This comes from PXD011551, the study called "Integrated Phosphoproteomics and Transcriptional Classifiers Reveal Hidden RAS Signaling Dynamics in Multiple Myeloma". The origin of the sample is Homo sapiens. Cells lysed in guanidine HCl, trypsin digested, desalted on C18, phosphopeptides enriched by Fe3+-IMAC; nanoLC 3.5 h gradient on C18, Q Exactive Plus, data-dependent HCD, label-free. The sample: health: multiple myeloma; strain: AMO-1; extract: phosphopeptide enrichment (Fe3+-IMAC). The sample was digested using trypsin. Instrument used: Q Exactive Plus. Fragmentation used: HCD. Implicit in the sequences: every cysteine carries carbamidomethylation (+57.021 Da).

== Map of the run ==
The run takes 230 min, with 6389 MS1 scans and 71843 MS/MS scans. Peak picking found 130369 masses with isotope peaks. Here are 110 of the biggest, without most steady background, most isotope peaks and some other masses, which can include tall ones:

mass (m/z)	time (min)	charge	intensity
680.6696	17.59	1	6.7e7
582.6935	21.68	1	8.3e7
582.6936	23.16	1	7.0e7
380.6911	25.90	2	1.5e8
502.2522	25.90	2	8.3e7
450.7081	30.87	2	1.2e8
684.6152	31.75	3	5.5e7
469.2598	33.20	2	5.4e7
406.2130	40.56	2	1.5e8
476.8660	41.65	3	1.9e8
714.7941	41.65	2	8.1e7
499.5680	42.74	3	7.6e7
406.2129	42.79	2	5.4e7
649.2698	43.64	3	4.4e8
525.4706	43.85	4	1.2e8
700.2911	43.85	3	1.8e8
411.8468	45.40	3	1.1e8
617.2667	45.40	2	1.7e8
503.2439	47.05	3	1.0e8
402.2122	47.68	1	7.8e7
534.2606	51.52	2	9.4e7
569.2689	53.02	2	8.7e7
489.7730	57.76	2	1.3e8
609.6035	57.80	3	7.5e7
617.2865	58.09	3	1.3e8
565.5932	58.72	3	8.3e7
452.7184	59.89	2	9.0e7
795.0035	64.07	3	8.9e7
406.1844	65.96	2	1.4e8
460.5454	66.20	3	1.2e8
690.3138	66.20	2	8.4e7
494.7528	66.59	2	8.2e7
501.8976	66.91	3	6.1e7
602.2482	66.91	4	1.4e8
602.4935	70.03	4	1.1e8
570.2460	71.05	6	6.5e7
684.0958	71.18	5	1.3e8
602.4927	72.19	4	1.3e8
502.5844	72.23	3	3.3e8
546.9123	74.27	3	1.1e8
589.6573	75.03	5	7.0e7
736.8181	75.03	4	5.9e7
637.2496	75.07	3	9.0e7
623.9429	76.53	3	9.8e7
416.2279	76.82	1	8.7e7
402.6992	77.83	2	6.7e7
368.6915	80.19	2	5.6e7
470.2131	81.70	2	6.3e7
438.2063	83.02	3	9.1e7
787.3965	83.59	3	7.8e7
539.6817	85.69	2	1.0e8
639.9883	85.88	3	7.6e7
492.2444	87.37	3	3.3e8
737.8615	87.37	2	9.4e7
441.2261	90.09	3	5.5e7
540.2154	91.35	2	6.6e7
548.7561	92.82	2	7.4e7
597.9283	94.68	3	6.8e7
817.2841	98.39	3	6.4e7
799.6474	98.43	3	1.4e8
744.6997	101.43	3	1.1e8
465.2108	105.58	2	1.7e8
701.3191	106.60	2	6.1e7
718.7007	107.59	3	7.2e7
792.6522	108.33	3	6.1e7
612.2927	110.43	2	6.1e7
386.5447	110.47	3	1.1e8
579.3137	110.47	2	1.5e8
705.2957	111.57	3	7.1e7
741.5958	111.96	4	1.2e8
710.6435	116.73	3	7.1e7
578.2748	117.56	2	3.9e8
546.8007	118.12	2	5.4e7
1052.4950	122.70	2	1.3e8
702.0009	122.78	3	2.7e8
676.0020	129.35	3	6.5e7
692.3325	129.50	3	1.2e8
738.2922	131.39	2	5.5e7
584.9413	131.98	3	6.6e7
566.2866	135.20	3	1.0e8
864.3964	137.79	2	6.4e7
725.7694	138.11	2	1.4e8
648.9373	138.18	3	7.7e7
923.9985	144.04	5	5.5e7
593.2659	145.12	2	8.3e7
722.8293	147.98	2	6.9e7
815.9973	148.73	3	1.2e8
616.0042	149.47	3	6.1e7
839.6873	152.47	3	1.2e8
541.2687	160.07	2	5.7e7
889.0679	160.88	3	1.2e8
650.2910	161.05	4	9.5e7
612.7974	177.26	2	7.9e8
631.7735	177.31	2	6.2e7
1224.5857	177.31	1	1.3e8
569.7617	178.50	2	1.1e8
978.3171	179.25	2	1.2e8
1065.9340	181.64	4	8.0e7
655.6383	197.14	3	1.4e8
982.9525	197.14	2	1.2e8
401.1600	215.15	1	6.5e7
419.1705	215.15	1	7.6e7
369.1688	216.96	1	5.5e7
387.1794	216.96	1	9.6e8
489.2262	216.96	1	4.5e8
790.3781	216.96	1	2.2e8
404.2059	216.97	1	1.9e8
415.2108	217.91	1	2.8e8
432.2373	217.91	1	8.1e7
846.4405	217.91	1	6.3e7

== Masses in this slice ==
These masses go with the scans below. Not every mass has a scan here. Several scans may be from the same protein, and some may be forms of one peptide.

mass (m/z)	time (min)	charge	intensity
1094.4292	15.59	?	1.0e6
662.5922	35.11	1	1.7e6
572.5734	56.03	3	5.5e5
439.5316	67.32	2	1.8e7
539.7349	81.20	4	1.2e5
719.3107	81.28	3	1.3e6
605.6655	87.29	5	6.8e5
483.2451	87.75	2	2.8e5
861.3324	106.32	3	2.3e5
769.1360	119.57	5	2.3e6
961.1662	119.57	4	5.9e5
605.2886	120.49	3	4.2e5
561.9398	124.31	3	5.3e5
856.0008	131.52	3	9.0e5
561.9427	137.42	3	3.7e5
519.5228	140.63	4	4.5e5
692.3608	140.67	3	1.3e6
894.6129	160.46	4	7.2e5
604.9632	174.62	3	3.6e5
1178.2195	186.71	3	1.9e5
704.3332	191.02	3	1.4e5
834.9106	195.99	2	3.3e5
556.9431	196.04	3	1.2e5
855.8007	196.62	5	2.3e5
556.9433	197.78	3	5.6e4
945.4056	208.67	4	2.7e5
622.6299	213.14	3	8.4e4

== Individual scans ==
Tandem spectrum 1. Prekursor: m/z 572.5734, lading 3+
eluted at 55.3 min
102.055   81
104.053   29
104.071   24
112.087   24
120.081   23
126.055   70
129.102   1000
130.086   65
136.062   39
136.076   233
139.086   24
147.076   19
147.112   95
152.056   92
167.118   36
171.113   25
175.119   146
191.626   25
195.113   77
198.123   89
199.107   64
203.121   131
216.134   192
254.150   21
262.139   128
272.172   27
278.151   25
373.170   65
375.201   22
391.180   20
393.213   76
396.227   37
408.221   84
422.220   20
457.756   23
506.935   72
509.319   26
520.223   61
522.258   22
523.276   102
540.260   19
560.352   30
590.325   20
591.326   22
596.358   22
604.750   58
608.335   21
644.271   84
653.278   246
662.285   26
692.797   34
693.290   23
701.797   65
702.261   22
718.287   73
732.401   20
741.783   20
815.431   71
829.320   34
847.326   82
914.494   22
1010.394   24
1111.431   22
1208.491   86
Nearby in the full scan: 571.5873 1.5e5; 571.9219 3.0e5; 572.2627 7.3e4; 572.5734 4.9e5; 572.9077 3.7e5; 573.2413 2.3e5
ID: SKPPPTYES[Phospho]EEEDK, 0.99
Fragment assignments:
102.055   81 [immonium E]
104.053   29 [?]
104.071   24 [?]
112.087   24 [?]
120.081   23 [?]
126.055   70 [?]
129.102   1000 [y1-18]
130.086   65 [y1-17]
136.062   39 [?]
136.076   233 [immonium Y]
139.086   24 [?]
147.076   19 [?]
147.112   95 [y1]
152.056   92 [?]
167.118   36 [PP-28 internal]
171.113   25 [?]
175.119   146 [?]
191.626   25 [?]
195.113   77 [PP internal]
198.123   89 [b2-18]
199.107   64 [b2-17]
203.121   131 [?]
216.134   192 [b2]
254.150   21 [b5^2+]
262.139   128 [y2]
272.172   27 [?]
278.151   25 [?]
373.170   65 [y3-18]
375.201   22 [?]
391.180   20 [y3]
393.213   76 [b4-17]
396.227   37 [?]
408.221   84 [?]
422.220   20 [?]
457.756   23 [?]
506.935   72 [?]
509.319   26 [?]
520.223   61 [y4]
522.258   22 [?]
523.276   102 [?]
540.260   19 [?]
560.352   30 [?]
590.325   20 [b6-18]
591.326   22 [?]
596.358   22 [?]
604.750   58 [y10-98^2+]
608.335   21 [b6]
644.271   84 [?]
653.278   246 [y11-98^2+]
662.285   26 [?]
692.797   34 [?]
693.290   23 [?]
701.797   65 [y12-98^2+]
702.261   22 [y11^2+]
718.287   73 [y6-98]
732.401   20 [?]
741.783   20 [y12-18^2+]
815.431   71 [?]
829.320   34 [?]
847.326   82 [y7-98]
914.494   22 [?]
1010.394   24 [y8-98]
1111.431   22 [y9-98]
1208.491   86 [y10-98]

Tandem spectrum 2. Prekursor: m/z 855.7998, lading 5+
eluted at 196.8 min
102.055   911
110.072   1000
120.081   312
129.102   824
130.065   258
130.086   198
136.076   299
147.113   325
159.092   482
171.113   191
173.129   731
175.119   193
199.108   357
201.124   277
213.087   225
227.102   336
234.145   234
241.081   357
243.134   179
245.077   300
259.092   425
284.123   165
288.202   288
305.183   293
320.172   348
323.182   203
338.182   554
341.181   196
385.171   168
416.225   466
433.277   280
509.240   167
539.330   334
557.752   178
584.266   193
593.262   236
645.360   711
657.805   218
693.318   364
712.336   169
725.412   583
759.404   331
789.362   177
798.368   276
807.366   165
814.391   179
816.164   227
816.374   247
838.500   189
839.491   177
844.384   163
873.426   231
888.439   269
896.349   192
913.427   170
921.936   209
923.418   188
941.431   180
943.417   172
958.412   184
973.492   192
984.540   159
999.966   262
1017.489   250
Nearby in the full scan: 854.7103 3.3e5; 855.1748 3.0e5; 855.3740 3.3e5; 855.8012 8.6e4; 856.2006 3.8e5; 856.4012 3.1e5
ID: SIHSFMTHPEFAIEEELPRT[Phospho]PLLDEEEEENPDKASK, 0.99
Fragment assignments:
102.055   911 [immonium E]
110.072   1000 [immonium H]
120.081   312 [immonium F]
129.102   824 [y1-18]
130.065   258 [?]
130.086   198 [y1-17]
136.076   299 [?]
147.113   325 [y1]
159.092   482 [?]
171.113   191 [?]
173.129   731 [a2]
175.119   193 [?]
199.108   357 [PE-28 internal]
201.124   277 [b2]
213.087   225 [PD internal]
227.102   336 [PE internal]
234.145   234 [y2]
241.081   357 [EE-18 internal]
243.134   179 [IE internal]
245.077   300 [DE internal]
259.092   425 [EE internal]
284.123   165 [?]
288.202   288 [?]
305.183   293 [y3]
320.172   348 [b3-18]
323.182   203 [y6^2+]
338.182   554 [b3]
341.181   196 [PDK internal]
385.171   168 [?]
416.225   466 [?]
433.277   280 [y4]
509.240   167 [y9^2+]
539.330   334 [?]
557.752   178 [?]
584.266   193 [b10^2+]
593.262   236 [?]
645.360   711 [y6]
657.805   218 [b11^2+]
693.318   364 [b12^2+]
712.336   169 [?]
725.412   583 [?]
759.404   331 [y7]
789.362   177 [?]
798.368   276 [?]
807.366   165 [?]
814.391   179 [b14^2+]
816.164   227 [?]
816.374   247 [?]
838.500   189 [?]
839.491   177 [?]
844.384   163 [?]
873.426   231 [?]
888.439   269 [y8]
896.349   192 [?]
913.427   170 [y16-17^2+]
921.936   209 [y16^2+]
923.418   188 [b8-18]
941.431   180 [b8]
943.417   172 [b16^2+]
958.412   184 [?]
973.492   192 [?]
984.540   159 [?]
999.966   262 [b17^2+]
1017.489   250 [y9]

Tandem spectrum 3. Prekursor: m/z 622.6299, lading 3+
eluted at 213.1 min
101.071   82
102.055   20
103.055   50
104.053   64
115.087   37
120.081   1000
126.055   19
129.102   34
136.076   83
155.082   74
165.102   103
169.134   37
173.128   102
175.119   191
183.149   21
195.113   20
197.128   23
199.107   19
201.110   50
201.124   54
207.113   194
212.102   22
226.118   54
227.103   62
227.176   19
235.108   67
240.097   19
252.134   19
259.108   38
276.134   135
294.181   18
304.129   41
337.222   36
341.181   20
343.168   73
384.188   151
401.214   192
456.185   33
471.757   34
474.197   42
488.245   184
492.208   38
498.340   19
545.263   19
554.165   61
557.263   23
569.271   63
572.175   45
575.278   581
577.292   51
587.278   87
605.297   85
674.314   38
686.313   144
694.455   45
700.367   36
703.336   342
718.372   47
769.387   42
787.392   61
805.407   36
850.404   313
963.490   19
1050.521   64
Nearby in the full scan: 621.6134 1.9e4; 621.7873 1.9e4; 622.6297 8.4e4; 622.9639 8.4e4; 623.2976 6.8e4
ID: SFS[Phospho]STLLSIFQSSPER, 0.40 or SFS[Phospho]STLLSLFQSSPER, 0.35 or SFSST[Phospho]LLSIFQSSPER, 0.10 or SFSS[Phospho]TLLSIFQSSPER, 0.10
Fragment assignments (first sequence):
101.071   82 [immonium Q]
102.055   20 [immonium E]
103.055   50 [?]
104.053   64 [?]
115.087   37 [?]
120.081   1000 [immonium F]
126.055   19 [?]
129.102   34 [?]
136.076   83 [?]
155.082   74 [?]
165.102   103 [?]
169.134   37 [?]
173.128   102 [LS-28 internal]
175.119   191 [y1]
183.149   21 [?]
195.113   20 [?]
197.128   23 [?]
199.107   19 [PE-28 internal]
201.110   50 [y3^2+]
201.124   54 [LS internal]
207.113   194 [a2]
212.102   22 [?]
226.118   54 [?]
227.103   62 [PE internal]
227.176   19 [LL internal]
235.108   67 [b2]
240.097   19 [?]
252.134   19 [?]
259.108   38 [?]
276.134   135 [FQ internal]
294.181   18 [?]
304.129   41 [b3-98]
337.222   36 [?]
341.181   20 [?]
343.168   73 [y6-18^2+]
384.188   151 [y3-17]
401.214   192 [y3]
456.185   33 [?]
471.757   34 [?]
474.197   42 [?]
488.245   184 [y4]
492.208   38 [b5-98]
498.340   19 [?]
545.263   19 [?]
554.165   61 [?]
557.263   23 [y5-18]
569.271   63 [?]
572.175   45 [b5-18]
575.278   581 [y5]
577.292   51 [?]
587.278   87 [?]
605.297   85 [b6-98]
674.314   38 [?]
686.313   144 [y6-17]
694.455   45 [?]
700.367   36 [?]
703.336   342 [y6]
718.372   47 [b7-98]
769.387   42 [?]
787.392   61 [?]
805.407   36 [b8-98]
850.404   313 [y7]
963.490   19 [y8]
1050.521   64 [y9]

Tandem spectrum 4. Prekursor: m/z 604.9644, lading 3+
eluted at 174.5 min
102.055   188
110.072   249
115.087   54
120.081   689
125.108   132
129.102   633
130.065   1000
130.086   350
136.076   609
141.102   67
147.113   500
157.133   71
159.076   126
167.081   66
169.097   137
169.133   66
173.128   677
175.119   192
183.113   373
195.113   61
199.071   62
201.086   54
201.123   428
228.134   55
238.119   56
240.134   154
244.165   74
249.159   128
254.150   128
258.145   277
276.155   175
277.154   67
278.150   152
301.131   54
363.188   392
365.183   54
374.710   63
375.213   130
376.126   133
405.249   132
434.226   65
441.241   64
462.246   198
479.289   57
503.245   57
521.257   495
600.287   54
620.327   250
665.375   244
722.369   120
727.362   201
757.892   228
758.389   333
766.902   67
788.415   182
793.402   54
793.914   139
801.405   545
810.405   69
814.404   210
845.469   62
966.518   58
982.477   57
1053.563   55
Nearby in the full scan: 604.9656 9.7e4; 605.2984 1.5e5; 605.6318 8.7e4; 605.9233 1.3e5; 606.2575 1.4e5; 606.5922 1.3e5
ID: LSAFRPWS[Phospho]PAVSASEK, 0.99
Fragment assignments:
102.055   188 [immonium E]
110.072   249 [?]
115.087   54 [?]
120.081   689 [immonium F]
125.108   132 [?]
129.102   633 [y1-18]
130.065   1000 [?]
130.086   350 [y1-17]
136.076   609 [?]
141.102   67 [PA-28 internal]
147.113   500 [y1]
157.133   71 [?]
159.076   126 [SA internal]
167.081   66 [?]
169.097   137 [PA internal]
169.133   66 [?]
173.128   677 [a2]
175.119   192 [?]
183.113   373 [b2-18]
195.113   61 [?]
199.071   62 [?]
201.086   54 [?]
201.123   428 [b2]
228.134   55 [?]
238.119   56 [?]
240.134   154 [?]
244.165   74 [a3]
249.159   128 [?]
254.150   128 [b3-18]
258.145   277 [y2-18]
276.155   175 [y2]
277.154   67 [?]
278.150   152 [?]
301.131   54 [?]
363.188   392 [y3]
365.183   54 [?]
374.710   63 [?]
375.213   130 [AFR internal]
376.126   133 [?]
405.249   132 [?]
434.226   65 [y4]
441.241   64 [?]
462.246   198 [SAFR internal]
479.289   57 [?]
503.245   57 [y5-18]
521.257   495 [y5]
600.287   54 [?]
620.327   250 [y6]
665.375   244 [?]
722.369   120 [y13-98^2+]
727.362   201 [?]
757.892   228 [y14-98^2+]
758.389   333 [y14-98^2+ isotope]
766.902   67 [?]
788.415   182 [y8]
793.402   54 [?]
793.914   139 [?]
801.405   545 [y15-98^2+]
810.405   69 [?]
814.404   210 [?]
845.469   62 [?]
966.518   58 [?]
982.477   57 [?]
1053.563   55 [?]

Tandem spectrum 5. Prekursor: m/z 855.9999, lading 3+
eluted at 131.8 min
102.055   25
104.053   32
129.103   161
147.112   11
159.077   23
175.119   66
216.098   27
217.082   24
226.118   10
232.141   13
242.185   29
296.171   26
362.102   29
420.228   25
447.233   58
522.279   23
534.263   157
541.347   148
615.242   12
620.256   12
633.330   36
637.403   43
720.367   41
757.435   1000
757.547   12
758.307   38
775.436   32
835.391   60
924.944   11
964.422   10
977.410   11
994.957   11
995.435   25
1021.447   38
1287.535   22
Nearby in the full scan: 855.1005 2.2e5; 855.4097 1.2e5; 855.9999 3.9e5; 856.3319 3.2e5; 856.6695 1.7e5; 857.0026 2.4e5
ID: GTMDDISQEEGSS[Phospho]QGEDSVSGSQR, 0.35 or GTMDDISQEEGS[Phospho]SQGEDSVSGSQR, 0.25 or GTMDDIS[Phospho]QEEGSSQGEDSVSGSQR, 0.25 or other, 0.15
Fragment assignments (first sequence):
102.055   25 [immonium E]
104.053   32 [immonium M]
129.103   161 [?]
147.112   11 [?]
159.077   23 [b2]
175.119   66 [y1]
216.098   27 [?]
217.082   24 [?]
226.118   10 [?]
232.141   13 [?]
242.185   29 [?]
296.171   26 [?]
362.102   29 [MDD internal]
420.228   25 [?]
447.233   58 [y4]
522.279   23 [?]
534.263   157 [y5]
541.347   148 [?]
615.242   12 [b6-18]
620.256   12 [?]
633.330   36 [y6]
637.403   43 [?]
720.367   41 [y7]
757.435   1000 [?]
757.547   12 [?]
758.307   38 [?]
775.436   32 [?]
835.391   60 [y8]
924.944   11 [?]
964.422   10 [y9]
977.410   11 [?]
994.957   11 [?]
995.435   25 [?]
1021.447   38 [y10]
1287.535   22 [?]

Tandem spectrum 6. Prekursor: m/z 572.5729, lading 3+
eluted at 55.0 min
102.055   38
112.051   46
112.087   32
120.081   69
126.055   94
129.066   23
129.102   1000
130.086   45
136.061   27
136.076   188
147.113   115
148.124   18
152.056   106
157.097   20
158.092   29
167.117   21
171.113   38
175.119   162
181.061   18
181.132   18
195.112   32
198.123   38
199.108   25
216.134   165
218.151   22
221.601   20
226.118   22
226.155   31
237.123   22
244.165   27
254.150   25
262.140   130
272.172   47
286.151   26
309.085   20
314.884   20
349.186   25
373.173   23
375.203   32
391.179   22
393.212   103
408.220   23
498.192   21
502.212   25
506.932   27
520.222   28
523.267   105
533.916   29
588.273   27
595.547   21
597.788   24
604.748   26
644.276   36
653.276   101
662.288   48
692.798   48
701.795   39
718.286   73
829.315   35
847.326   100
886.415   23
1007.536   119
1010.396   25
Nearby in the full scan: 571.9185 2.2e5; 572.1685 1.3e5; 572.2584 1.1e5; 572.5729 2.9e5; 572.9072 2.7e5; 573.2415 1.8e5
Same precursor as scan 1 and at about the same time. Shared peaks include that scan's b2, b5^2+, y1, y2, y3 and y4.
ID: SKPPPTYES[Phospho]EEEDK, 0.98
Fragment assignments:
102.055   38 [immonium E]
112.051   46 [?]
112.087   32 [?]
120.081   69 [?]
126.055   94 [?]
129.066   23 [?]
129.102   1000 [y1-18]
130.086   45 [y1-17]
136.061   27 [?]
136.076   188 [immonium Y]
147.113   115 [y1]
148.124   18 [?]
152.056   106 [?]
157.097   20 [b3^2+]
158.092   29 [?]
167.117   21 [?]
171.113   38 [?]
175.119   162 [?]
181.061   18 [?]
181.132   18 [?]
195.112   32 [?]
198.123   38 [b2-18]
199.108   25 [b2-17]
216.134   165 [b2]
218.151   22 [?]
221.601   20 [?]
226.118   22 [?]
226.155   31 [?]
237.123   22 [?]
244.165   27 [?]
254.150   25 [b5^2+]
262.140   130 [y2]
272.172   47 [?]
286.151   26 [?]
309.085   20 [?]
314.884   20 [?]
349.186   25 [?]
373.173   23 [y3-18]
375.203   32 [?]
391.179   22 [y3]
393.212   103 [b4-17]
408.220   23 [?]
498.192   21 [?]
502.212   25 [y4-18]
506.932   27 [?]
520.222   28 [y4]
523.267   105 [?]
533.916   29 [?]
588.273   27 [?]
595.547   21 [?]
597.788   24 [?]
604.748   26 [y10-98^2+]
644.276   36 [?]
653.276   101 [y11-98^2+]
662.288   48 [?]
692.798   48 [?]
701.795   39 [y12-98^2+]
718.286   73 [y6-98]
829.315   35 [?]
847.326   100 [y7-98]
886.415   23 [?]
1007.536   119 [?]
1010.396   25 [y8-98]

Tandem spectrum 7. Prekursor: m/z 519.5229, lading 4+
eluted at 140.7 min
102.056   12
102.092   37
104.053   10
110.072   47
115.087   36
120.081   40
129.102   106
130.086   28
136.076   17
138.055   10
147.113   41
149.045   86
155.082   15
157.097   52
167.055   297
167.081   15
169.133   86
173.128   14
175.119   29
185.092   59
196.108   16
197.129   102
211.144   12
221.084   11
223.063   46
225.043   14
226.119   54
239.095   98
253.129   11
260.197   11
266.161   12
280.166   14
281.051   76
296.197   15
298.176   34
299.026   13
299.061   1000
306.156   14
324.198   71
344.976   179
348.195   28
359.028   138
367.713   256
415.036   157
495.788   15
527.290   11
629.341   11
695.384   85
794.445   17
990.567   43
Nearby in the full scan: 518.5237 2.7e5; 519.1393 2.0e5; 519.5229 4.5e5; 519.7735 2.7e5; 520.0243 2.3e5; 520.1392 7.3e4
ID: SPLLAGGS[Phospho]PPQPVVPAHKDK, 0.85 or other, 0.15
Fragment assignments:
102.056   12 [?]
102.092   37 [?]
104.053   10 [?]
110.072   47 [immonium H]
115.087   36 [?]
120.081   40 [?]
129.102   106 [y1-18]
130.086   28 [y1-17]
136.076   17 [?]
138.055   10 [?]
147.113   41 [y1]
149.045   86 [?]
155.082   15 [?]
157.097   52 [a2]
167.055   297 [?]
167.081   15 [b2-18]
169.133   86 [?]
173.128   14 [?]
175.119   29 [?]
185.092   59 [b2]
196.108   16 [?]
197.129   102 [?]
211.144   12 [?]
221.084   11 [?]
223.063   46 [?]
225.043   14 [?]
226.119   54 [?]
239.095   98 [?]
253.129   11 [?]
260.197   11 [?]
266.161   12 [?]
280.166   14 [b3-18]
281.051   76 [?]
296.197   15 [?]
298.176   34 [b3]
299.026   13 [?]
299.061   1000 [?]
306.156   14 [?]
324.198   71 [?]
344.976   179 [?]
348.195   28 [y6^2+]
359.028   138 [?]
367.713   256 [?]
415.036   157 [?]
495.788   15 [y9^2+]
527.290   11 [y4]
629.341   11 [?]
695.384   85 [y6]
794.445   17 [y7]
990.567   43 [y9]

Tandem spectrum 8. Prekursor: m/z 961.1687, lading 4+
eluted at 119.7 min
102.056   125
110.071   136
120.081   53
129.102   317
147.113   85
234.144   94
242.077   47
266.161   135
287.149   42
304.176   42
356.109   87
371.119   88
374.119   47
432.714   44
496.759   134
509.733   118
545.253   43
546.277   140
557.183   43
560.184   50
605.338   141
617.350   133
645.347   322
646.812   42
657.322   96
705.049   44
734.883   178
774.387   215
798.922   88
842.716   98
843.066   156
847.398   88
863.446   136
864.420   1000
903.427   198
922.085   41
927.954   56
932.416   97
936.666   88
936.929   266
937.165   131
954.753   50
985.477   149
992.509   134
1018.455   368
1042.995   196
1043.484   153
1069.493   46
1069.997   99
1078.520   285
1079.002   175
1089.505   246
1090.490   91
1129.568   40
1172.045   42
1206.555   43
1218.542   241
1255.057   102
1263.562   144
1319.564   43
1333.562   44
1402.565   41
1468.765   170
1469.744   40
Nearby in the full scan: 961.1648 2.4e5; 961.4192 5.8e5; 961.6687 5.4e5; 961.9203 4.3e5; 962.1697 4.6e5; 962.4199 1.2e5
ID: FRNQVEEDAEDS[Phospho]GEADDEEKPEIHKPGQNSFSK, 0.99
Fragment assignments:
102.056   125 [immonium E]
110.071   136 [immonium H]
120.081   53 [immonium F]
129.102   317 [y1-18]
147.113   85 [y1]
234.144   94 [y2]
242.077   47 [?]
266.161   135 [HK internal]
287.149   42 [b2-17]
304.176   42 [b2]
356.109   87 [EED-18 internal]
371.119   88 [?]
374.119   47 [EED internal]
432.714   44 [y8^2+]
496.759   134 [y9^2+]
509.733   118 [b8^2+]
545.253   43 [b9^2+]
546.277   140 [b4]
557.183   43 [?]
560.184   50 [?]
605.338   141 [PEIHK internal]
617.350   133 [a5]
645.347   322 [b5]
646.812   42 [?]
657.322   96 [y17^3+]
705.049   44 [?]
734.883   178 [y13^2+]
774.387   215 [b6]
798.922   88 [y14^2+]
842.716   98 [?]
843.066   156 [?]
847.398   88 [y8-17]
863.446   136 [y15^2+]
864.420   1000 [y8]
903.427   198 [b7]
922.085   41 [?]
927.954   56 [y16^2+]
932.416   97 [?]
936.666   88 [precursor-98^4+]
936.929   266 [?]
937.165   131 [?]
954.753   50 [?]
985.477   149 [y17^2+]
992.509   134 [y9]
1018.455   368 [b8]
1042.995   196 [y18^2+]
1043.484   153 [?]
1069.493   46 [y19-18^2+]
1069.997   99 [y19-17^2+]
1078.520   285 [y19^2+]
1079.002   175 [?]
1089.505   246 [b9]
1090.490   91 [?]
1129.568   40 [y10]
1172.045   42 [?]
1206.555   43 [?]
1218.542   241 [b10]
1255.057   102 [y22^2+]
1263.562   144 [y23-98^2+]
1319.564   43 [?]
1333.562   44 [b11]
1402.565   41 [b12-98]
1468.765   170 [y13]
1469.744   40 [?]

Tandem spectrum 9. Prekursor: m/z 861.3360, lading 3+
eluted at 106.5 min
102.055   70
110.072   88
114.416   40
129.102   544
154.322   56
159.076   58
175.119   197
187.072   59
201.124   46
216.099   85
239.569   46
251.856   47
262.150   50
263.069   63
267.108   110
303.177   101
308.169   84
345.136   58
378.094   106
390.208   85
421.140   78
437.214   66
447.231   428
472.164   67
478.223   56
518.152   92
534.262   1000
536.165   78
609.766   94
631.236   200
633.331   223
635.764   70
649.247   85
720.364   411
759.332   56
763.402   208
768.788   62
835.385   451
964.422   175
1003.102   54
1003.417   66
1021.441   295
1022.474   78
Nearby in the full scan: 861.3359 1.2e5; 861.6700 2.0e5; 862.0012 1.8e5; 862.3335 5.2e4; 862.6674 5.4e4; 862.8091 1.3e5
ID: GTM[Oxidation]DDISQEEGSS[Phospho]QGEDSVSGSQR, 0.60 or GTM[Oxidation]DDISQEEGS[Phospho]SQGEDSVSGSQR, 0.30 or GTM[Oxidation]DDIS[Phospho]QEEGSSQGEDSVSGSQR, 0.10
Fragment assignments (first sequence):
102.055   70 [immonium E]
110.072   88 [?]
114.416   40 [?]
129.102   544 [?]
154.322   56 [?]
159.076   58 [b2]
175.119   197 [y1]
187.072   59 [EG internal]
201.124   46 [IS internal]
216.099   85 [SQ internal]
239.569   46 [?]
251.856   47 [?]
262.150   50 [?]
263.069   63 [M[Oxidation]D internal]
267.108   110 [?]
303.177   101 [y2]
308.169   84 [?]
345.136   58 [?]
378.094   106 [M[Oxidation]DD internal]
390.208   85 [y3]
421.140   78 [b4]
437.214   66 [?]
447.231   428 [y4]
472.164   67 [b5-64]
478.223   56 [?]
518.152   92 [b5-18]
534.262   1000 [y5]
536.165   78 [b5]
609.766   94 [y12-98^2+]
631.236   200 [b6-18]
633.331   223 [y6]
635.764   70 [?]
649.247   85 [b6]
720.364   411 [y7]
759.332   56 [?]
763.402   208 [?]
768.788   62 [?]
835.385   451 [y8]
964.422   175 [y9]
1003.102   54 [?]
1003.417   66 [?]
1021.441   295 [y10]
1022.474   78 [?]

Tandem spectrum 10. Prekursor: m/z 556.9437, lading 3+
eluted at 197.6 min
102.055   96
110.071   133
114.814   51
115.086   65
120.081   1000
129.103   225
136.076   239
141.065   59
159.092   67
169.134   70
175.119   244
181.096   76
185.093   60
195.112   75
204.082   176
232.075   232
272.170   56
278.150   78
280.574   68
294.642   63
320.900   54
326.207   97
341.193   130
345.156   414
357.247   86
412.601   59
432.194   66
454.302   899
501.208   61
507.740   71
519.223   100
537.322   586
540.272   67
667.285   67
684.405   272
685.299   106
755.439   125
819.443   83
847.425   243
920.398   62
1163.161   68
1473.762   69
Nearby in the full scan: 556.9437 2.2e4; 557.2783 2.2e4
ID: CALSSPSLAFT[Phospho]PPIK, 0.99
Fragment assignments:
102.055   96 [?]
110.071   133 [?]
114.814   51 [?]
115.086   65 [?]
120.081   1000 [immonium F]
129.103   225 [y1-18]
136.076   239 [?]
141.065   59 [?]
159.092   67 [?]
169.134   70 [?]
175.119   244 [?]
181.096   76 [?]
185.093   60 [SP internal]
195.112   75 [PP internal]
204.082   176 [a2]
232.075   232 [b2]
272.170   56 [?]
278.150   78 [?]
280.574   68 [?]
294.642   63 [?]
320.900   54 [?]
326.207   97 [?]
341.193   130 [?]
345.156   414 [b3]
357.247   86 [y3]
412.601   59 [?]
432.194   66 [b4]
454.302   899 [y4]
501.208   61 [b5-18]
507.740   71 [?]
519.223   100 [b5]
537.322   586 [?]
540.272   67 [?]
667.285   67 [?]
684.405   272 [y6-98]
685.299   106 [b7-18]
755.439   125 [y7-98]
819.443   83 [?]
847.425   243 [?]
920.398   62 [?]
1163.161   68 [?]
1473.762   69 [?]

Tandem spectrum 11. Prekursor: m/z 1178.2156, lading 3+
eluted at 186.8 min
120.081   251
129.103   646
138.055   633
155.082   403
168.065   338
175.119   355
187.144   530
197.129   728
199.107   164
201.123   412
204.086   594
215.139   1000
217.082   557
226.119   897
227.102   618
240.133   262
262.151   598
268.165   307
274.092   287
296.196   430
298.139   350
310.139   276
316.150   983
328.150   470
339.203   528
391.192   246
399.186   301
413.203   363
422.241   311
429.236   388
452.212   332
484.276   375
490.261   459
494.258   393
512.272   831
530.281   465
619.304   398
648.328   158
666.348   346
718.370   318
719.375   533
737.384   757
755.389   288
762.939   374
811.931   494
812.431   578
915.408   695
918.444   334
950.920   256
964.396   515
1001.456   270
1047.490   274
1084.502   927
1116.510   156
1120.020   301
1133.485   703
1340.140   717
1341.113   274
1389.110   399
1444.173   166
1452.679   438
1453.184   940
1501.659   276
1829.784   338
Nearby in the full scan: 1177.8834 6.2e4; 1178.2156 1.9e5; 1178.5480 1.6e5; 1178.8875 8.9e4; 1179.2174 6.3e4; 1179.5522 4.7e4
ID: LTVDTPGAPETLAPVAAPEEDKDS[Phospho]EAEVEVESR at M+1, 0.99
Fragment assignments:
120.081   251 [?]
129.103   646 [?]
138.055   633 [?]
155.082   403 [PG internal]
168.065   338 [?]
175.119   355 [y1]
187.144   530 [a2]
197.129   728 [b2-18]
199.107   164 [TP internal]
201.123   412 [TV internal]
204.086   594 [?]
215.139   1000 [b2]
217.082   557 [DT internal]
226.119   897 [PGA internal]
227.102   618 [PE internal]
240.133   262 [AAP internal]
262.151   598 [y2]
268.165   307 [APV internal]
274.092   287 [?]
296.196   430 [b3-18]
298.139   350 [APE internal]
310.139   276 [PET-18 internal]
316.150   983 [TVD internal]
328.150   470 [PET internal]
339.203   528 [APVA internal]
391.192   246 [y3]
399.186   301 [APET internal]
413.203   363 [VDTP internal]
422.241   311 [?]
429.236   388 [b4]
452.212   332 [PGAPE internal]
484.276   375 [?]
490.261   459 [y4]
494.258   393 [?]
512.272   831 [b5-18]
530.281   465 [b5]
619.304   398 [y5]
648.328   158 [?]
666.348   346 [b7-18]
718.370   318 [y6]
719.375   533 [y6 isotope]
737.384   757 [b8-18]
755.389   288 [b8]
762.939   374 [?]
811.931   494 [?]
812.431   578 [?]
915.408   695 [y16-98^2+]
918.444   334 [y8]
950.920   256 [y17-98^2+]
964.396   515 [y16^2+]
1001.456   270 [?]
1047.490   274 [y9]
1084.502   927 [y20-98^2+]
1116.510   156 [y10-98]
1120.020   301 [y21-98^2+]
1133.485   703 [y20^2+]
1340.140   717 [y25-98^2+]
1341.113   274 [?]
1389.110   399 [y25^2+]
1444.173   166 [?]
1452.679   438 [y28-98^2+]
1453.184   940 [y28-98^2+ isotope]
1501.659   276 [y28^2+]
1829.784   338 [y16-98]

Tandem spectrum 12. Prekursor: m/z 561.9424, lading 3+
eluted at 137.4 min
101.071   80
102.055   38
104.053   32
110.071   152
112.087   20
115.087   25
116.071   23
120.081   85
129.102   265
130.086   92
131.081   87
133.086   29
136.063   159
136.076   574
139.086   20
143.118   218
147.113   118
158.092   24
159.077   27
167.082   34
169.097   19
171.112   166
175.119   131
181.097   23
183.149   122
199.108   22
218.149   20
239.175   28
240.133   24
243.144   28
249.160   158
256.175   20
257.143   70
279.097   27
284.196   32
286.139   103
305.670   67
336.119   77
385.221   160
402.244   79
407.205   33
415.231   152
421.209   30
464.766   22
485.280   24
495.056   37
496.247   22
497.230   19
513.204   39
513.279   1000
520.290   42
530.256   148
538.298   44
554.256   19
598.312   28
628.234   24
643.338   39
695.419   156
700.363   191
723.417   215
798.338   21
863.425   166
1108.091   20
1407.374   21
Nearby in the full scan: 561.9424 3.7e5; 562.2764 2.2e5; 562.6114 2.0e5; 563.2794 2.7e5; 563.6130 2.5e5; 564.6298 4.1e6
ID: RVEQPLYGLDGS[Phospho]AAK, 0.99
Fragment assignments:
101.071   80 [immonium Q]
102.055   38 [immonium E]
104.053   32 [?]
110.071   152 [?]
112.087   20 [immonium R-17]
115.087   25 [?]
116.071   23 [?]
120.081   85 [b2-17^2+]
129.102   265 [y1-18]
130.086   92 [y1-17]
131.081   87 [?]
133.086   29 [?]
136.063   159 [?]
136.076   574 [immonium Y]
139.086   20 [?]
143.118   218 [GL-28 internal]
147.113   118 [y1]
158.092   24 [?]
159.077   27 [?]
167.082   34 [?]
169.097   19 [?]
171.112   166 [GL internal]
175.119   131 [?]
181.097   23 [?]
183.149   122 [?]
199.108   22 [?]
218.149   20 [y2]
239.175   28 [?]
240.133   24 [?]
243.144   28 [?]
249.160   158 [?]
256.175   20 [b2]
257.143   70 [b4^2+]
279.097   27 [?]
284.196   32 [?]
286.139   103 [GLD internal]
305.670   67 [b5^2+]
336.119   77 [?]
385.221   160 [b3]
402.244   79 [?]
407.205   33 [?]
415.231   152 [y5-98]
421.209   30 [?]
464.766   22 [?]
485.280   24 [a4]
495.056   37 [?]
496.247   22 [b4-17]
497.230   19 [?]
513.204   39 [y5]
513.279   1000 [b4]
520.290   42 [b9-17^2+]
530.256   148 [y6-98]
538.298   44 [?]
554.256   19 [?]
598.312   28 [?]
628.234   24 [y6]
643.338   39 [y7-98]
695.419   156 [a6]
700.363   191 [y8-98]
723.417   215 [b6]
798.338   21 [y8]
863.425   166 [y9-98]
1108.091   20 [?]
1407.374   21 [?]

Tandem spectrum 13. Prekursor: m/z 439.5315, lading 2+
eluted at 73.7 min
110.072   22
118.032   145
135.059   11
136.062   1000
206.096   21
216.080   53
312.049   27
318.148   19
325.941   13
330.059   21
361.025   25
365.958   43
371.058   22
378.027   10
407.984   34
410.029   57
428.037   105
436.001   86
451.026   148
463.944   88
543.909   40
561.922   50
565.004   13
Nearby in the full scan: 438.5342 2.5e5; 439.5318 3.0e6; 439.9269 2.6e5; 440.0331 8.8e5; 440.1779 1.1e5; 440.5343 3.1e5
ID: none found

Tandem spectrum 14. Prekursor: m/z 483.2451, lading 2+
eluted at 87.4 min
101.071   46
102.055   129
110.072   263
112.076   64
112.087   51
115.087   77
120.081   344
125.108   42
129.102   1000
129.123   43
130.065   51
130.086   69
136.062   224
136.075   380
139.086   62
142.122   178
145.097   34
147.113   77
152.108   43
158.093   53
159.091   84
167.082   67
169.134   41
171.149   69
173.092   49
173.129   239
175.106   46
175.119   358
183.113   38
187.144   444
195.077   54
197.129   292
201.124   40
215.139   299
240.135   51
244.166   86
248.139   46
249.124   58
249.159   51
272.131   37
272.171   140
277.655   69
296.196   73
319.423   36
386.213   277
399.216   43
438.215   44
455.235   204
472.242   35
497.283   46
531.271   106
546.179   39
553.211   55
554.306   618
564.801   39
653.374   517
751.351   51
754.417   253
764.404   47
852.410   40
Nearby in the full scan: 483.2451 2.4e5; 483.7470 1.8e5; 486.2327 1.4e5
ID: LTVVS[Phospho]PNR, 0.99
Fragment assignments:
101.071   46 [?]
102.055   129 [?]
110.072   263 [?]
112.076   64 [?]
112.087   51 [immonium R-17]
115.087   77 [?]
120.081   344 [?]
125.108   42 [?]
129.102   1000 [?]
129.123   43 [?]
130.065   51 [?]
130.086   69 [?]
136.062   224 [?]
136.075   380 [?]
139.086   62 [?]
142.122   178 [?]
145.097   34 [?]
147.113   77 [?]
152.108   43 [?]
158.093   53 [y1-17]
159.091   84 [?]
167.082   67 [?]
169.134   41 [?]
171.149   69 [?]
173.092   49 [?]
173.129   239 [TV-28 internal]
175.106   46 [?]
175.119   358 [y1]
183.113   38 [TV-18 internal]
187.144   444 [a2]
195.077   54 [?]
197.129   292 [b2-18]
201.124   40 [TV internal]
215.139   299 [b2]
240.135   51 [?]
244.166   86 [?]
248.139   46 [?]
249.124   58 [?]
249.159   51 [?]
272.131   37 [y2-17]
272.171   140 [?]
277.655   69 [y5-98^2+]
296.196   73 [b3-18]
319.423   36 [?]
386.213   277 [y3]
399.216   43 [?]
438.215   44 [?]
455.235   204 [y4-98]
472.242   35 [?]
497.283   46 [?]
531.271   106 [?]
546.179   39 [?]
553.211   55 [y4]
554.306   618 [y5-98]
564.801   39 [?]
653.374   517 [y6-98]
751.351   51 [y6]
754.417   253 [y7-98]
764.404   47 [?]
852.410   40 [y7]

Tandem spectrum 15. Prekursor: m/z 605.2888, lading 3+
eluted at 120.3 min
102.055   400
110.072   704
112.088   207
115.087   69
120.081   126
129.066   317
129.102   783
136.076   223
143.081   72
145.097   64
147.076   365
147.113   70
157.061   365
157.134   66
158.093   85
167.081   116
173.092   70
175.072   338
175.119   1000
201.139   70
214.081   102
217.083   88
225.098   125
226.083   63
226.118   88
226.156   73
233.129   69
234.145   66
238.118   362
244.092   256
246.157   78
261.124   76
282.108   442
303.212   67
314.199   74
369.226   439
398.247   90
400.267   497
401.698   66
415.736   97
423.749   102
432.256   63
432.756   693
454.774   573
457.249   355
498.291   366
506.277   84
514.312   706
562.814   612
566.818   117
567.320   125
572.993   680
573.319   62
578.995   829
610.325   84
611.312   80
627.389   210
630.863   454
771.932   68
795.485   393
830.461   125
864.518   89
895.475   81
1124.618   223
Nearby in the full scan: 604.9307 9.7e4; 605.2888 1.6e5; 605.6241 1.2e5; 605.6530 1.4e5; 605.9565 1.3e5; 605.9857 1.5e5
ID: SSSSSGVPYS[Phospho]PAIPNKR, 0.99
Fragment assignments:
102.055   400 [?]
110.072   704 [?]
112.088   207 [immonium R-17]
115.087   69 [?]
120.081   126 [?]
129.066   317 [?]
129.102   783 [?]
136.076   223 [immonium Y]
143.081   72 [?]
145.097   64 [?]
147.076   365 [a2]
147.113   70 [?]
157.061   365 [b2-18]
157.134   66 [?]
158.093   85 [y1-17]
167.081   116 [?]
173.092   70 [?]
175.072   338 [b2]
175.119   1000 [y1]
201.139   70 [?]
214.081   102 [?]
217.083   88 [?]
225.098   125 [?]
226.083   63 [?]
226.118   88 [?]
226.156   73 [?]
233.129   69 [?]
234.145   66 [?]
238.118   362 [?]
244.092   256 [b3-18]
246.157   78 [?]
261.124   76 [?]
282.108   442 [?]
303.212   67 [y2]
314.199   74 [y5^2+]
369.226   439 [?]
398.247   90 [y7^2+]
400.267   497 [?]
401.698   66 [?]
415.736   97 [?]
423.749   102 [?]
432.256   63 [?]
432.756   693 [y8-98^2+]
454.774   573 [?]
457.249   355 [?]
498.291   366 [?]
506.277   84 [?]
514.312   706 [y4]
562.814   612 [y10-98^2+]
566.818   117 [?]
567.320   125 [?]
572.993   680 [?]
573.319   62 [?]
578.995   829 [?]
610.325   84 [?]
611.312   80 [?]
627.389   210 [y5]
630.863   454 [?]
771.932   68 [?]
795.485   393 [y7]
830.461   125 [?]
864.518   89 [y8-98]
895.475   81 [?]
1124.618   223 [y10-98]

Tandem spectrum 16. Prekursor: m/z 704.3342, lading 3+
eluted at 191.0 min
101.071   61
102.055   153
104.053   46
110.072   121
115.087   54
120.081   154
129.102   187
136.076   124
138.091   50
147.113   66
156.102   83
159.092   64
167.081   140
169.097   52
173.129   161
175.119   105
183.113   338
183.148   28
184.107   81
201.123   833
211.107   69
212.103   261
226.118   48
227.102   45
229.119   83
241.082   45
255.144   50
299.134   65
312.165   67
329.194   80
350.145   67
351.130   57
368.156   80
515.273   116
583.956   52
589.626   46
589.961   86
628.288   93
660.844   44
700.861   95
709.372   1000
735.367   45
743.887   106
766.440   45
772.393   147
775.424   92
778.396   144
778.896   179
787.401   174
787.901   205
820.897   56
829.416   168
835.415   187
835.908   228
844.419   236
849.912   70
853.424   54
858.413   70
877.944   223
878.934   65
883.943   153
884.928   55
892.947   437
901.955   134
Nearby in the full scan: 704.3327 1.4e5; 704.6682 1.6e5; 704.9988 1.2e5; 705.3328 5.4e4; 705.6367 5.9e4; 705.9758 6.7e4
ID: EVPNSS[Phospho]PPRYEFLWGPR, 0.85 or other, 0.15
Fragment assignments:
101.071   61 [?]
102.055   153 [a1]
104.053   46 [?]
110.072   121 [?]
115.087   54 [?]
120.081   154 [immonium F]
129.102   187 [?]
136.076   124 [immonium Y]
138.091   50 [?]
147.113   66 [?]
156.102   83 [?]
159.092   64 [immonium W]
167.081   140 [?]
169.097   52 [?]
173.129   161 [?]
175.119   105 [y1]
183.113   338 [?]
183.148   28 [?]
184.107   81 [PN-28 internal]
201.123   833 [a2]
211.107   69 [b2-18]
212.103   261 [PN internal]
226.118   48 [?]
227.102   45 [?]
229.119   83 [b2]
241.082   45 [?]
255.144   50 [y2-17]
299.134   65 [PNS internal]
312.165   67 [y3-17]
329.194   80 [y3]
350.145   67 [?]
351.130   57 [?]
368.156   80 [?]
515.273   116 [y4]
583.956   52 [?]
589.626   46 [?]
589.961   86 [?]
628.288   93 [y15^3+]
660.844   44 [y10^2+]
700.861   95 [y11-17^2+]
709.372   1000 [y11^2+]
735.367   45 [?]
743.887   106 [y12-98^2+]
766.440   45 [?]
772.393   147 [?]
775.424   92 [y6]
778.396   144 [?]
778.896   179 [?]
787.401   174 [y13-98^2+]
787.901   205 [y13-98^2+ isotope]
820.897   56 [?]
829.416   168 [?]
835.415   187 [?]
835.908   228 [?]
844.419   236 [y14-98^2+]
849.912   70 [?]
853.424   54 [?]
858.413   70 [?]
877.944   223 [?]
878.934   65 [?]
883.943   153 [?]
884.928   55 [?]
892.947   437 [y15-98^2+]
901.955   134 [?]

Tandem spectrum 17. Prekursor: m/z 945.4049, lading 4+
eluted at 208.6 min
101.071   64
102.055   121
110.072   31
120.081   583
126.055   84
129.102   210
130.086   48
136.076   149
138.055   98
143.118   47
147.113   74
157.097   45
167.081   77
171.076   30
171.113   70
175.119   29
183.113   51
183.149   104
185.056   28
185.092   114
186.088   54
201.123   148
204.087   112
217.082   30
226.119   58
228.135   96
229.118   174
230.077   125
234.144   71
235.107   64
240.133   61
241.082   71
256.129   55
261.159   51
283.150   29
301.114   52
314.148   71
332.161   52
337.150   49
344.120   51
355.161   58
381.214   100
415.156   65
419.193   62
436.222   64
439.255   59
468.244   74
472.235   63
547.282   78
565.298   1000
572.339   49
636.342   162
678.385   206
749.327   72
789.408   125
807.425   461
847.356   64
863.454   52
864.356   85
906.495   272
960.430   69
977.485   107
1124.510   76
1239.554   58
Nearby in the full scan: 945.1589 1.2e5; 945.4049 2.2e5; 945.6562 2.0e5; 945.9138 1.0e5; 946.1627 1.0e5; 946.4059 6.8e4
ID: VEKDYNDLFDGDDM[Oxidation]S[Phospho]NAGDFLNDNAVEIPSFSK at M+1, 0.80 or other, 0.20
Fragment assignments:
101.071   64 [?]
102.055   121 [immonium E]
110.072   31 [?]
120.081   583 [immonium F]
126.055   84 [?]
129.102   210 [y1-18]
130.086   48 [y1-17]
136.076   149 [immonium Y]
138.055   98 [?]
143.118   47 [AV-28 internal]
147.113   74 [y1]
157.097   45 [PS-28 internal]
167.081   77 [PS-18 internal]
171.076   30 [?]
171.113   70 [AV internal]
175.119   29 [?]
183.113   51 [?]
183.149   104 [?]
185.056   28 [?]
185.092   114 [PS internal]
186.088   54 [NA internal]
201.123   148 [a2]
204.087   112 [?]
217.082   30 [?]
226.119   58 [?]
228.135   96 [LN internal]
229.118   174 [b2]
230.077   125 [ND internal]
234.144   71 [y2]
235.107   64 [SF internal]
240.133   61 [?]
241.082   71 [?]
256.129   55 [?]
261.159   51 [LF internal]
283.150   29 [y5^2+]
301.114   52 [DNA internal]
314.148   71 [PSF-18 internal]
332.161   52 [PSF internal]
337.150   49 [?]
344.120   51 [NDN internal]
355.161   58 [?]
381.214   100 [y3]
415.156   65 [NDNA internal]
419.193   62 [PSFS internal]
436.222   64 [?]
439.255   59 [VEIP internal]
468.244   74 [y4]
472.235   63 [b4]
547.282   78 [y5-18]
565.298   1000 [y5]
572.339   49 [?]
636.342   162 [?]
678.385   206 [y6]
749.327   72 [?]
789.408   125 [y7-18]
807.425   461 [y7]
847.356   64 [b7-17]
863.454   52 [?]
864.356   85 [?]
906.495   272 [y8]
960.430   69 [b8-17]
977.485   107 [?]
1124.510   76 [?]
1239.554   58 [b10]

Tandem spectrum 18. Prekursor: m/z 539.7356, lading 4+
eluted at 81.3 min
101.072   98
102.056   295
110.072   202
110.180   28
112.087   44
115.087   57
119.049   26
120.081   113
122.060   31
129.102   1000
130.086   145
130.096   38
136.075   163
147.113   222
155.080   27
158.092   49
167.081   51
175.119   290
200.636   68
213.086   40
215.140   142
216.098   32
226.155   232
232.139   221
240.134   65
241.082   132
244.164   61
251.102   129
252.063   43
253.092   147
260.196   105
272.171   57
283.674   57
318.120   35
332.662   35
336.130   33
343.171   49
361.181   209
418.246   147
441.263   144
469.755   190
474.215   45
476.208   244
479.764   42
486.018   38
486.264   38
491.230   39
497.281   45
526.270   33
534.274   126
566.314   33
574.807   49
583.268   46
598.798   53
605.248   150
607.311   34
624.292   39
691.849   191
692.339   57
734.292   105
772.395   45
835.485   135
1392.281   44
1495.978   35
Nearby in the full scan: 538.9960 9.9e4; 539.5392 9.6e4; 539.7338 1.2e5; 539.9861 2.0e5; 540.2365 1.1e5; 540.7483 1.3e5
ID: KRQLLDS[Phospho]DEEQEEDEGR, 0.99
Fragment assignments:
101.072   98 [immonium Q]
102.056   295 [immonium E]
110.072   202 [?]
110.180   28 [?]
112.087   44 [immonium R-17]
115.087   57 [?]
119.049   26 [?]
120.081   113 [?]
122.060   31 [?]
129.102   1000 [?]
130.086   145 [?]
130.096   38 [?]
136.075   163 [?]
147.113   222 [?]
155.080   27 [?]
158.092   49 [y1-17]
167.081   51 [?]
175.119   290 [y1]
200.636   68 [?]
213.086   40 [?]
215.140   142 [?]
216.098   32 [?]
226.155   232 [?]
232.139   221 [y2]
240.134   65 [?]
241.082   132 [?]
244.164   61 [?]
251.102   129 [?]
252.063   43 [?]
253.092   147 [?]
260.196   105 [?]
272.171   57 [?]
283.674   57 [?]
318.120   35 [?]
332.662   35 [?]
336.130   33 [?]
343.171   49 [y3-18]
361.181   209 [y3]
418.246   147 [?]
441.263   144 [?]
469.755   190 [b8-98^2+]
474.215   45 [?]
476.208   244 [y4]
479.764   42 [?]
486.018   38 [?]
486.264   38 [?]
491.230   39 [?]
497.281   45 [?]
526.270   33 [?]
534.274   126 [b9-98^2+]
566.314   33 [?]
574.807   49 [?]
583.268   46 [b9^2+]
598.798   53 [b10-98^2+]
605.248   150 [y5]
607.311   34 [?]
624.292   39 [?]
691.849   191 [?]
692.339   57 [?]
734.292   105 [y6]
772.395   45 [?]
835.485   135 [?]
1392.281   44 [?]
1495.978   35 [?]

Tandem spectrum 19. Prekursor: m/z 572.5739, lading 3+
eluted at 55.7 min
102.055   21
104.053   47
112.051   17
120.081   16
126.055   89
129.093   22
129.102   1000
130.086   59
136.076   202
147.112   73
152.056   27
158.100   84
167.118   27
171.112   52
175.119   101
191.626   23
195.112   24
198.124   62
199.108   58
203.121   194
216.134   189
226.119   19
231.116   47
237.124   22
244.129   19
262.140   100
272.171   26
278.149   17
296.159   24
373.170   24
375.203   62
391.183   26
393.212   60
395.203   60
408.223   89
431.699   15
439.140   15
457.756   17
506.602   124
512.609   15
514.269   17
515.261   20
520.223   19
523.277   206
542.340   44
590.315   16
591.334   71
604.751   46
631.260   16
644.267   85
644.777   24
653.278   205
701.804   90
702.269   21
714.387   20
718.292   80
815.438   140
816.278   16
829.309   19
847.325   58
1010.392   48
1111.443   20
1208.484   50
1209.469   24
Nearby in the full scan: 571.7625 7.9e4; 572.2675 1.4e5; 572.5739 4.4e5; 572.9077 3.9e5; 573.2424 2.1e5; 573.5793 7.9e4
Same precursor as scan 1 and at about the same time. Shared peaks include that scan's b2, y1, y2, y3, y4 and y11^2+.
ID: SKPPPTYES[Phospho]EEEDK, 0.99
Fragment assignments:
102.055   21 [immonium E]
104.053   47 [?]
112.051   17 [?]
120.081   16 [?]
126.055   89 [?]
129.093   22 [?]
129.102   1000 [y1-18]
130.086   59 [y1-17]
136.076   202 [immonium Y]
147.112   73 [y1]
152.056   27 [?]
158.100   84 [?]
167.118   27 [?]
171.112   52 [?]
175.119   101 [?]
191.626   23 [?]
195.112   24 [?]
198.124   62 [b2-18]
199.108   58 [b2-17]
203.121   194 [?]
216.134   189 [b2]
226.119   19 [?]
231.116   47 [?]
237.124   22 [?]
244.129   19 [y2-18]
262.140   100 [y2]
272.171   26 [?]
278.149   17 [?]
296.159   24 [b3-17]
373.170   24 [y3-18]
375.203   62 [?]
391.183   26 [y3]
393.212   60 [b4-17]
395.203   60 [?]
408.223   89 [?]
431.699   15 [?]
439.140   15 [?]
457.756   17 [?]
506.602   124 [?]
512.609   15 [?]
514.269   17 [?]
515.261   20 [?]
520.223   19 [y4]
523.277   206 [?]
542.340   44 [?]
590.315   16 [?]
591.334   71 [?]
604.751   46 [y10-98^2+]
631.260   16 [y5-18]
644.267   85 [?]
644.777   24 [?]
653.278   205 [y11-98^2+]
701.804   90 [y12-98^2+]
702.269   21 [y11^2+]
714.387   20 [?]
718.292   80 [y6-98]
815.438   140 [?]
816.278   16 [y6]
829.309   19 [?]
847.325   58 [y7-98]
1010.392   48 [y8-98]
1111.443   20 [y9-98]
1208.484   50 [y10-98]
1209.469   24 [?]

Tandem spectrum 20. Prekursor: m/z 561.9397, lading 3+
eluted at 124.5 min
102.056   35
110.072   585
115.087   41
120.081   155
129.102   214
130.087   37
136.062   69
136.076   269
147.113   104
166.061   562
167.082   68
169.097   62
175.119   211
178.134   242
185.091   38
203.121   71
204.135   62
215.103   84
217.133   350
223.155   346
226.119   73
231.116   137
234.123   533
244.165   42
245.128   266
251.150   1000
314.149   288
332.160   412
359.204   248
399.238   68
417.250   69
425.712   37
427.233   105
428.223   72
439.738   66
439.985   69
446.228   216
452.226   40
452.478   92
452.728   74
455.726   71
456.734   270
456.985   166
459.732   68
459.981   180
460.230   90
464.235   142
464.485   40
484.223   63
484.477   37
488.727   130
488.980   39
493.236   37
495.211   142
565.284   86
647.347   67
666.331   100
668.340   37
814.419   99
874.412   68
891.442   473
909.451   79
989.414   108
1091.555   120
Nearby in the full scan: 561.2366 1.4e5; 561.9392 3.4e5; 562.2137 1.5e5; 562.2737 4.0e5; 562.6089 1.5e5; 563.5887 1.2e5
ID: LHPFSLPQTHS[Phospho]PSR, 0.90 or LHPFSLPQT[Phospho]HSPSR, 0.05
Fragment assignments (first sequence):
102.056   35 [?]
110.072   585 [immonium H]
115.087   41 [?]
120.081   155 [immonium F]
129.102   214 [?]
130.087   37 [?]
136.062   69 [?]
136.076   269 [?]
147.113   104 [?]
166.061   562 [?]
167.082   68 [PS-18 internal]
169.097   62 [?]
175.119   211 [y1]
178.134   242 [?]
185.091   38 [PS internal]
203.121   71 [?]
204.135   62 [?]
215.103   84 [?]
217.133   350 [?]
223.155   346 [a2]
226.119   73 [PQ internal]
231.116   137 [?]
234.123   533 [?]
244.165   42 [?]
245.128   266 [y2-17]
251.150   1000 [b2]
314.149   288 [PFS-18 internal]
332.160   412 [PFS internal]
359.204   248 [y3]
399.238   68 [?]
417.250   69 [?]
425.712   37 [?]
427.233   105 [?]
428.223   72 [y4-98]
439.738   66 [?]
439.985   69 [?]
446.228   216 [y8-98^2+]
452.226   40 [?]
452.478   92 [?]
452.728   74 [?]
455.726   71 [?]
456.734   270 [?]
456.985   166 [?]
459.732   68 [?]
459.981   180 [?]
460.230   90 [?]
464.235   142 [?]
464.485   40 [?]
484.223   63 [?]
484.477   37 [?]
488.727   130 [?]
488.980   39 [?]
493.236   37 [?]
495.211   142 [y8^2+]
565.284   86 [y5-98]
647.347   67 [?]
666.331   100 [y6-98]
668.340   37 [y12-98^2+]
814.419   99 [?]
874.412   68 [?]
891.442   473 [y8-98]
909.451   79 [?]
989.414   108 [y8]
1091.555   120 [y10-98]

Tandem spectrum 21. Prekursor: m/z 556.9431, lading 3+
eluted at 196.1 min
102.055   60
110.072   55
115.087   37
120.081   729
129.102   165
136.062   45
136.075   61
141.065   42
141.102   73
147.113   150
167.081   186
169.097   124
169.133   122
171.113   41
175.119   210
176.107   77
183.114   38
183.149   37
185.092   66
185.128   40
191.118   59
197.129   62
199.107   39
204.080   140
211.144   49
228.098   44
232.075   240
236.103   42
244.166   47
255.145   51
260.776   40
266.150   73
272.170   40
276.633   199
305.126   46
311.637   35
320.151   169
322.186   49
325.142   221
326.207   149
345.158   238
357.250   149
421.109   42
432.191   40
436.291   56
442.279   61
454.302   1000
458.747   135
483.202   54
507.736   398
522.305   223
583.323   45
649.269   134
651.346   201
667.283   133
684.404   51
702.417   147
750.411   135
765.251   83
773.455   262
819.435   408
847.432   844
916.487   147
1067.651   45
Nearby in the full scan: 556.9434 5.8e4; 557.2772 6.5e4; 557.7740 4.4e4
Same precursor as scan 10. A modification may sit on another residue here, which would move the fragments between the two sites. Recurring here: that scan's b2, b3, b4, y3 and y4.
ID: CALSS[Phospho]PSLAFTPPIK, 0.85 or CALSSPS[Phospho]LAFTPPIK, 0.10
Fragment assignments (first sequence):
102.055   60 [?]
110.072   55 [?]
115.087   37 [?]
120.081   729 [immonium F]
129.102   165 [y1-18]
136.062   45 [?]
136.075   61 [?]
141.065   42 [?]
141.102   73 [?]
147.113   150 [y1]
167.081   186 [?]
169.097   124 [?]
169.133   122 [?]
171.113   41 [?]
175.119   210 [?]
176.107   77 [?]
183.114   38 [?]
183.149   37 [?]
185.092   66 [?]
185.128   40 [?]
191.118   59 [?]
197.129   62 [?]
199.107   39 [?]
204.080   140 [a2]
211.144   49 [?]
228.098   44 [?]
232.075   240 [b2]
236.103   42 [?]
244.166   47 [?]
255.145   51 [?]
260.776   40 [?]
266.150   73 [?]
272.170   40 [?]
276.633   199 [?]
305.126   46 [?]
311.637   35 [?]
320.151   169 [?]
322.186   49 [?]
325.142   221 [?]
326.207   149 [?]
345.158   238 [b3]
357.250   149 [y3]
421.109   42 [?]
432.191   40 [b4]
436.291   56 [y4-18]
442.279   61 [?]
454.302   1000 [y4]
458.747   135 [?]
483.202   54 [?]
507.736   398 [?]
522.305   223 [?]
583.323   45 [?]
649.269   134 [?]
651.346   201 [?]
667.283   133 [?]
684.404   51 [y6-18]
702.417   147 [y6]
750.411   135 [?]
765.251   83 [?]
773.455   262 [y7]
819.435   408 [?]
847.432   844 [?]
916.487   147 [?]
1067.651   45 [?]

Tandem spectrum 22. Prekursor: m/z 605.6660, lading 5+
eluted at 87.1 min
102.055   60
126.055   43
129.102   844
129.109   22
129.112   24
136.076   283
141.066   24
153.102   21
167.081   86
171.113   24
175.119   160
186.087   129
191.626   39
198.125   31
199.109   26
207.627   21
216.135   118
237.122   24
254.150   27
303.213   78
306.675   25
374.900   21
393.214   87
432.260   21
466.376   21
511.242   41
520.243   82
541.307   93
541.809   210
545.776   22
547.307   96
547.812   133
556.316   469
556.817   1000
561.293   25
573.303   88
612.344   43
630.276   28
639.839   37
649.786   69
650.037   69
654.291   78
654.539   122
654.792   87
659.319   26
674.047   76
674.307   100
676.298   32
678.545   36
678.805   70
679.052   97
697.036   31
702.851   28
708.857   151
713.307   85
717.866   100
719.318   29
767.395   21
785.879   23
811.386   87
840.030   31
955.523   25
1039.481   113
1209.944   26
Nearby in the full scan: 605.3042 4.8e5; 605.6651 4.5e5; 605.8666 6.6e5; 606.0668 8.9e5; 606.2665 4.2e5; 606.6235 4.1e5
ID: SKPPPTYES[Phospho]EEEDKCKPMSYEEKR, 0.40 or SKPPPTY[Phospho]ESEEEDKCKPMSYEEKR, 0.30 or SKPPPT[Phospho]YESEEEDKCKPMSYEEKR, 0.20
Fragment assignments (first sequence):
102.055   60 [immonium E]
126.055   43 [?]
129.102   844 [?]
129.109   22 [?]
129.112   24 [immonium R]
136.076   283 [immonium Y]
141.066   24 [?]
153.102   21 [?]
167.081   86 [?]
171.113   24 [?]
175.119   160 [y1]
186.087   129 [?]
191.626   39 [?]
198.125   31 [b2-18]
199.109   26 [b2-17]
207.627   21 [y3-18^2+]
216.135   118 [b2]
237.122   24 [?]
254.150   27 [b5^2+]
303.213   78 [y2]
306.675   25 [?]
374.900   21 [?]
393.214   87 [b4-17]
432.260   21 [y3]
466.376   21 [?]
511.242   41 [y8-18^2+]
520.243   82 [y8^2+]
541.307   93 [?]
541.809   210 [?]
545.776   22 [?]
547.307   96 [?]
547.812   133 [?]
556.316   469 [?]
556.817   1000 [?]
561.293   25 [y4]
573.303   88 [?]
612.344   43 [?]
630.276   28 [?]
639.839   37 [?]
649.786   69 [?]
650.037   69 [?]
654.291   78 [?]
654.539   122 [?]
654.792   87 [?]
659.319   26 [?]
674.047   76 [?]
674.307   100 [?]
676.298   32 [?]
678.545   36 [?]
678.805   70 [b12-98^2+]
679.052   97 [?]
697.036   31 [?]
702.851   28 [?]
708.857   151 [?]
713.307   85 [?]
717.866   100 [?]
719.318   29 [?]
767.395   21 [?]
785.879   23 [y12^2+]
811.386   87 [y6]
840.030   31 [?]
955.523   25 [?]
1039.481   113 [y8]
1209.944   26 [?]

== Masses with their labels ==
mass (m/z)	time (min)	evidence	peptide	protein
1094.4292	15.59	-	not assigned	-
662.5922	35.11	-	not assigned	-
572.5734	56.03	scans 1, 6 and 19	SKPPPTYES[Phospho]EEEDK	BRD4
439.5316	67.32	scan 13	not assigned	-
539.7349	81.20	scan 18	KRQLLDS[Phospho]DEEQEEDEGR	TIMELESS
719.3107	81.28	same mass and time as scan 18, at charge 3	KRQLLDS[Phospho]DEEQEEDEGR	TIMELESS
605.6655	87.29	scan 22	SKPPPTYES[Phospho]EEEDKCKPMSYEEKR (site uncertain)	BRD4
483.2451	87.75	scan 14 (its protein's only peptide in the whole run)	LTVVS[Phospho]PNR	HAPSTR1 (rests on one peptide)
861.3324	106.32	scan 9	GTM[Oxidation]DDISQEEGSS[Phospho]QGEDSVSGSQR (site uncertain)	SMC1A
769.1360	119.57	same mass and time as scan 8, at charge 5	FRNQVEEDAEDS[Phospho]GEADDEEKPEIHKPGQNSFSK	WDHD1
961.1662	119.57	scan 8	FRNQVEEDAEDS[Phospho]GEADDEEKPEIHKPGQNSFSK	WDHD1
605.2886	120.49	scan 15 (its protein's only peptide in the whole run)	SSSSSGVPYS[Phospho]PAIPNKR	EXOC7 (rests on one peptide)
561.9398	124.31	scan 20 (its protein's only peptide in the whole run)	LHPFSLPQTHS[Phospho]PSR (site uncertain)	CREB3L2 (rests on one peptide)
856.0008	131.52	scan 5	GTMDDISQEEGSS[Phospho]QGEDSVSGSQR (site uncertain)	SMC1A
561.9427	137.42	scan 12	RVEQPLYGLDGS[Phospho]AAK	TLK2
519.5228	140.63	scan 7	SPLLAGGS[Phospho]PPQPVVPAHKDK	NUP35
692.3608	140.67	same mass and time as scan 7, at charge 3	SPLLAGGS[Phospho]PPQPVVPAHKDK	NUP35
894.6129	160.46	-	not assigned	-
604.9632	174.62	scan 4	LSAFRPWS[Phospho]PAVSASEK	SKI
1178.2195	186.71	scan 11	LTVDTPGAPETLAPVAAPEEDKDS[Phospho]EAEVEVESR at M+1	SKI
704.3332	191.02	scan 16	EVPNSS[Phospho]PPRYEFLWGPR	MAGEC1
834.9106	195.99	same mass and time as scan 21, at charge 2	CALSS[Phospho]PSLAFTPPIK (site uncertain)	NUP35
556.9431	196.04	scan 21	CALSS[Phospho]PSLAFTPPIK (site uncertain)	NUP35
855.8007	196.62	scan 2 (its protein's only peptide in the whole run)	SIHSFMTHPEFAIEEELPRT[Phospho]PLLDEEEEENPDKASK	ATP2B4 (rests on one peptide)
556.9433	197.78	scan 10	CALSSPSLAFT[Phospho]PPIK	NUP35
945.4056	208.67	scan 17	VEKDYNDLFDGDDM[Oxidation]S[Phospho]NAGDFLNDNAVEIPSFSK at M+1 (uncertain)	WDHD1, if the peptide is right
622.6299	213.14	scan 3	SFS[Phospho]STLLSIFQSSPER (site uncertain)	MAGEC1

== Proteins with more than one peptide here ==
- Scans 1, 6, 19 and 22: 2 peptides of Bromodomain-containing protein 4 (BRD4, O60885). These scans cover residues 593-616 of its 1362 residues.
- Scans 3 and 16: 2 peptides of Melanoma-associated antigen C1 (MAGEC1, O60732). These scans cover residues 205-220 and 1058-1074 of its 1142 residues.
- Scans 4 and 11: 2 peptides of Ski oncogene (SKI, P12755). These scans cover residues 376-391 and 457-489 of its 728 residues.
- Scans 7, 10 and 21: 2 peptides of Nucleoporin NUP35 (NUP35, Q8NFH5). These scans cover residues 66-85 and 255-269 of its 326 residues.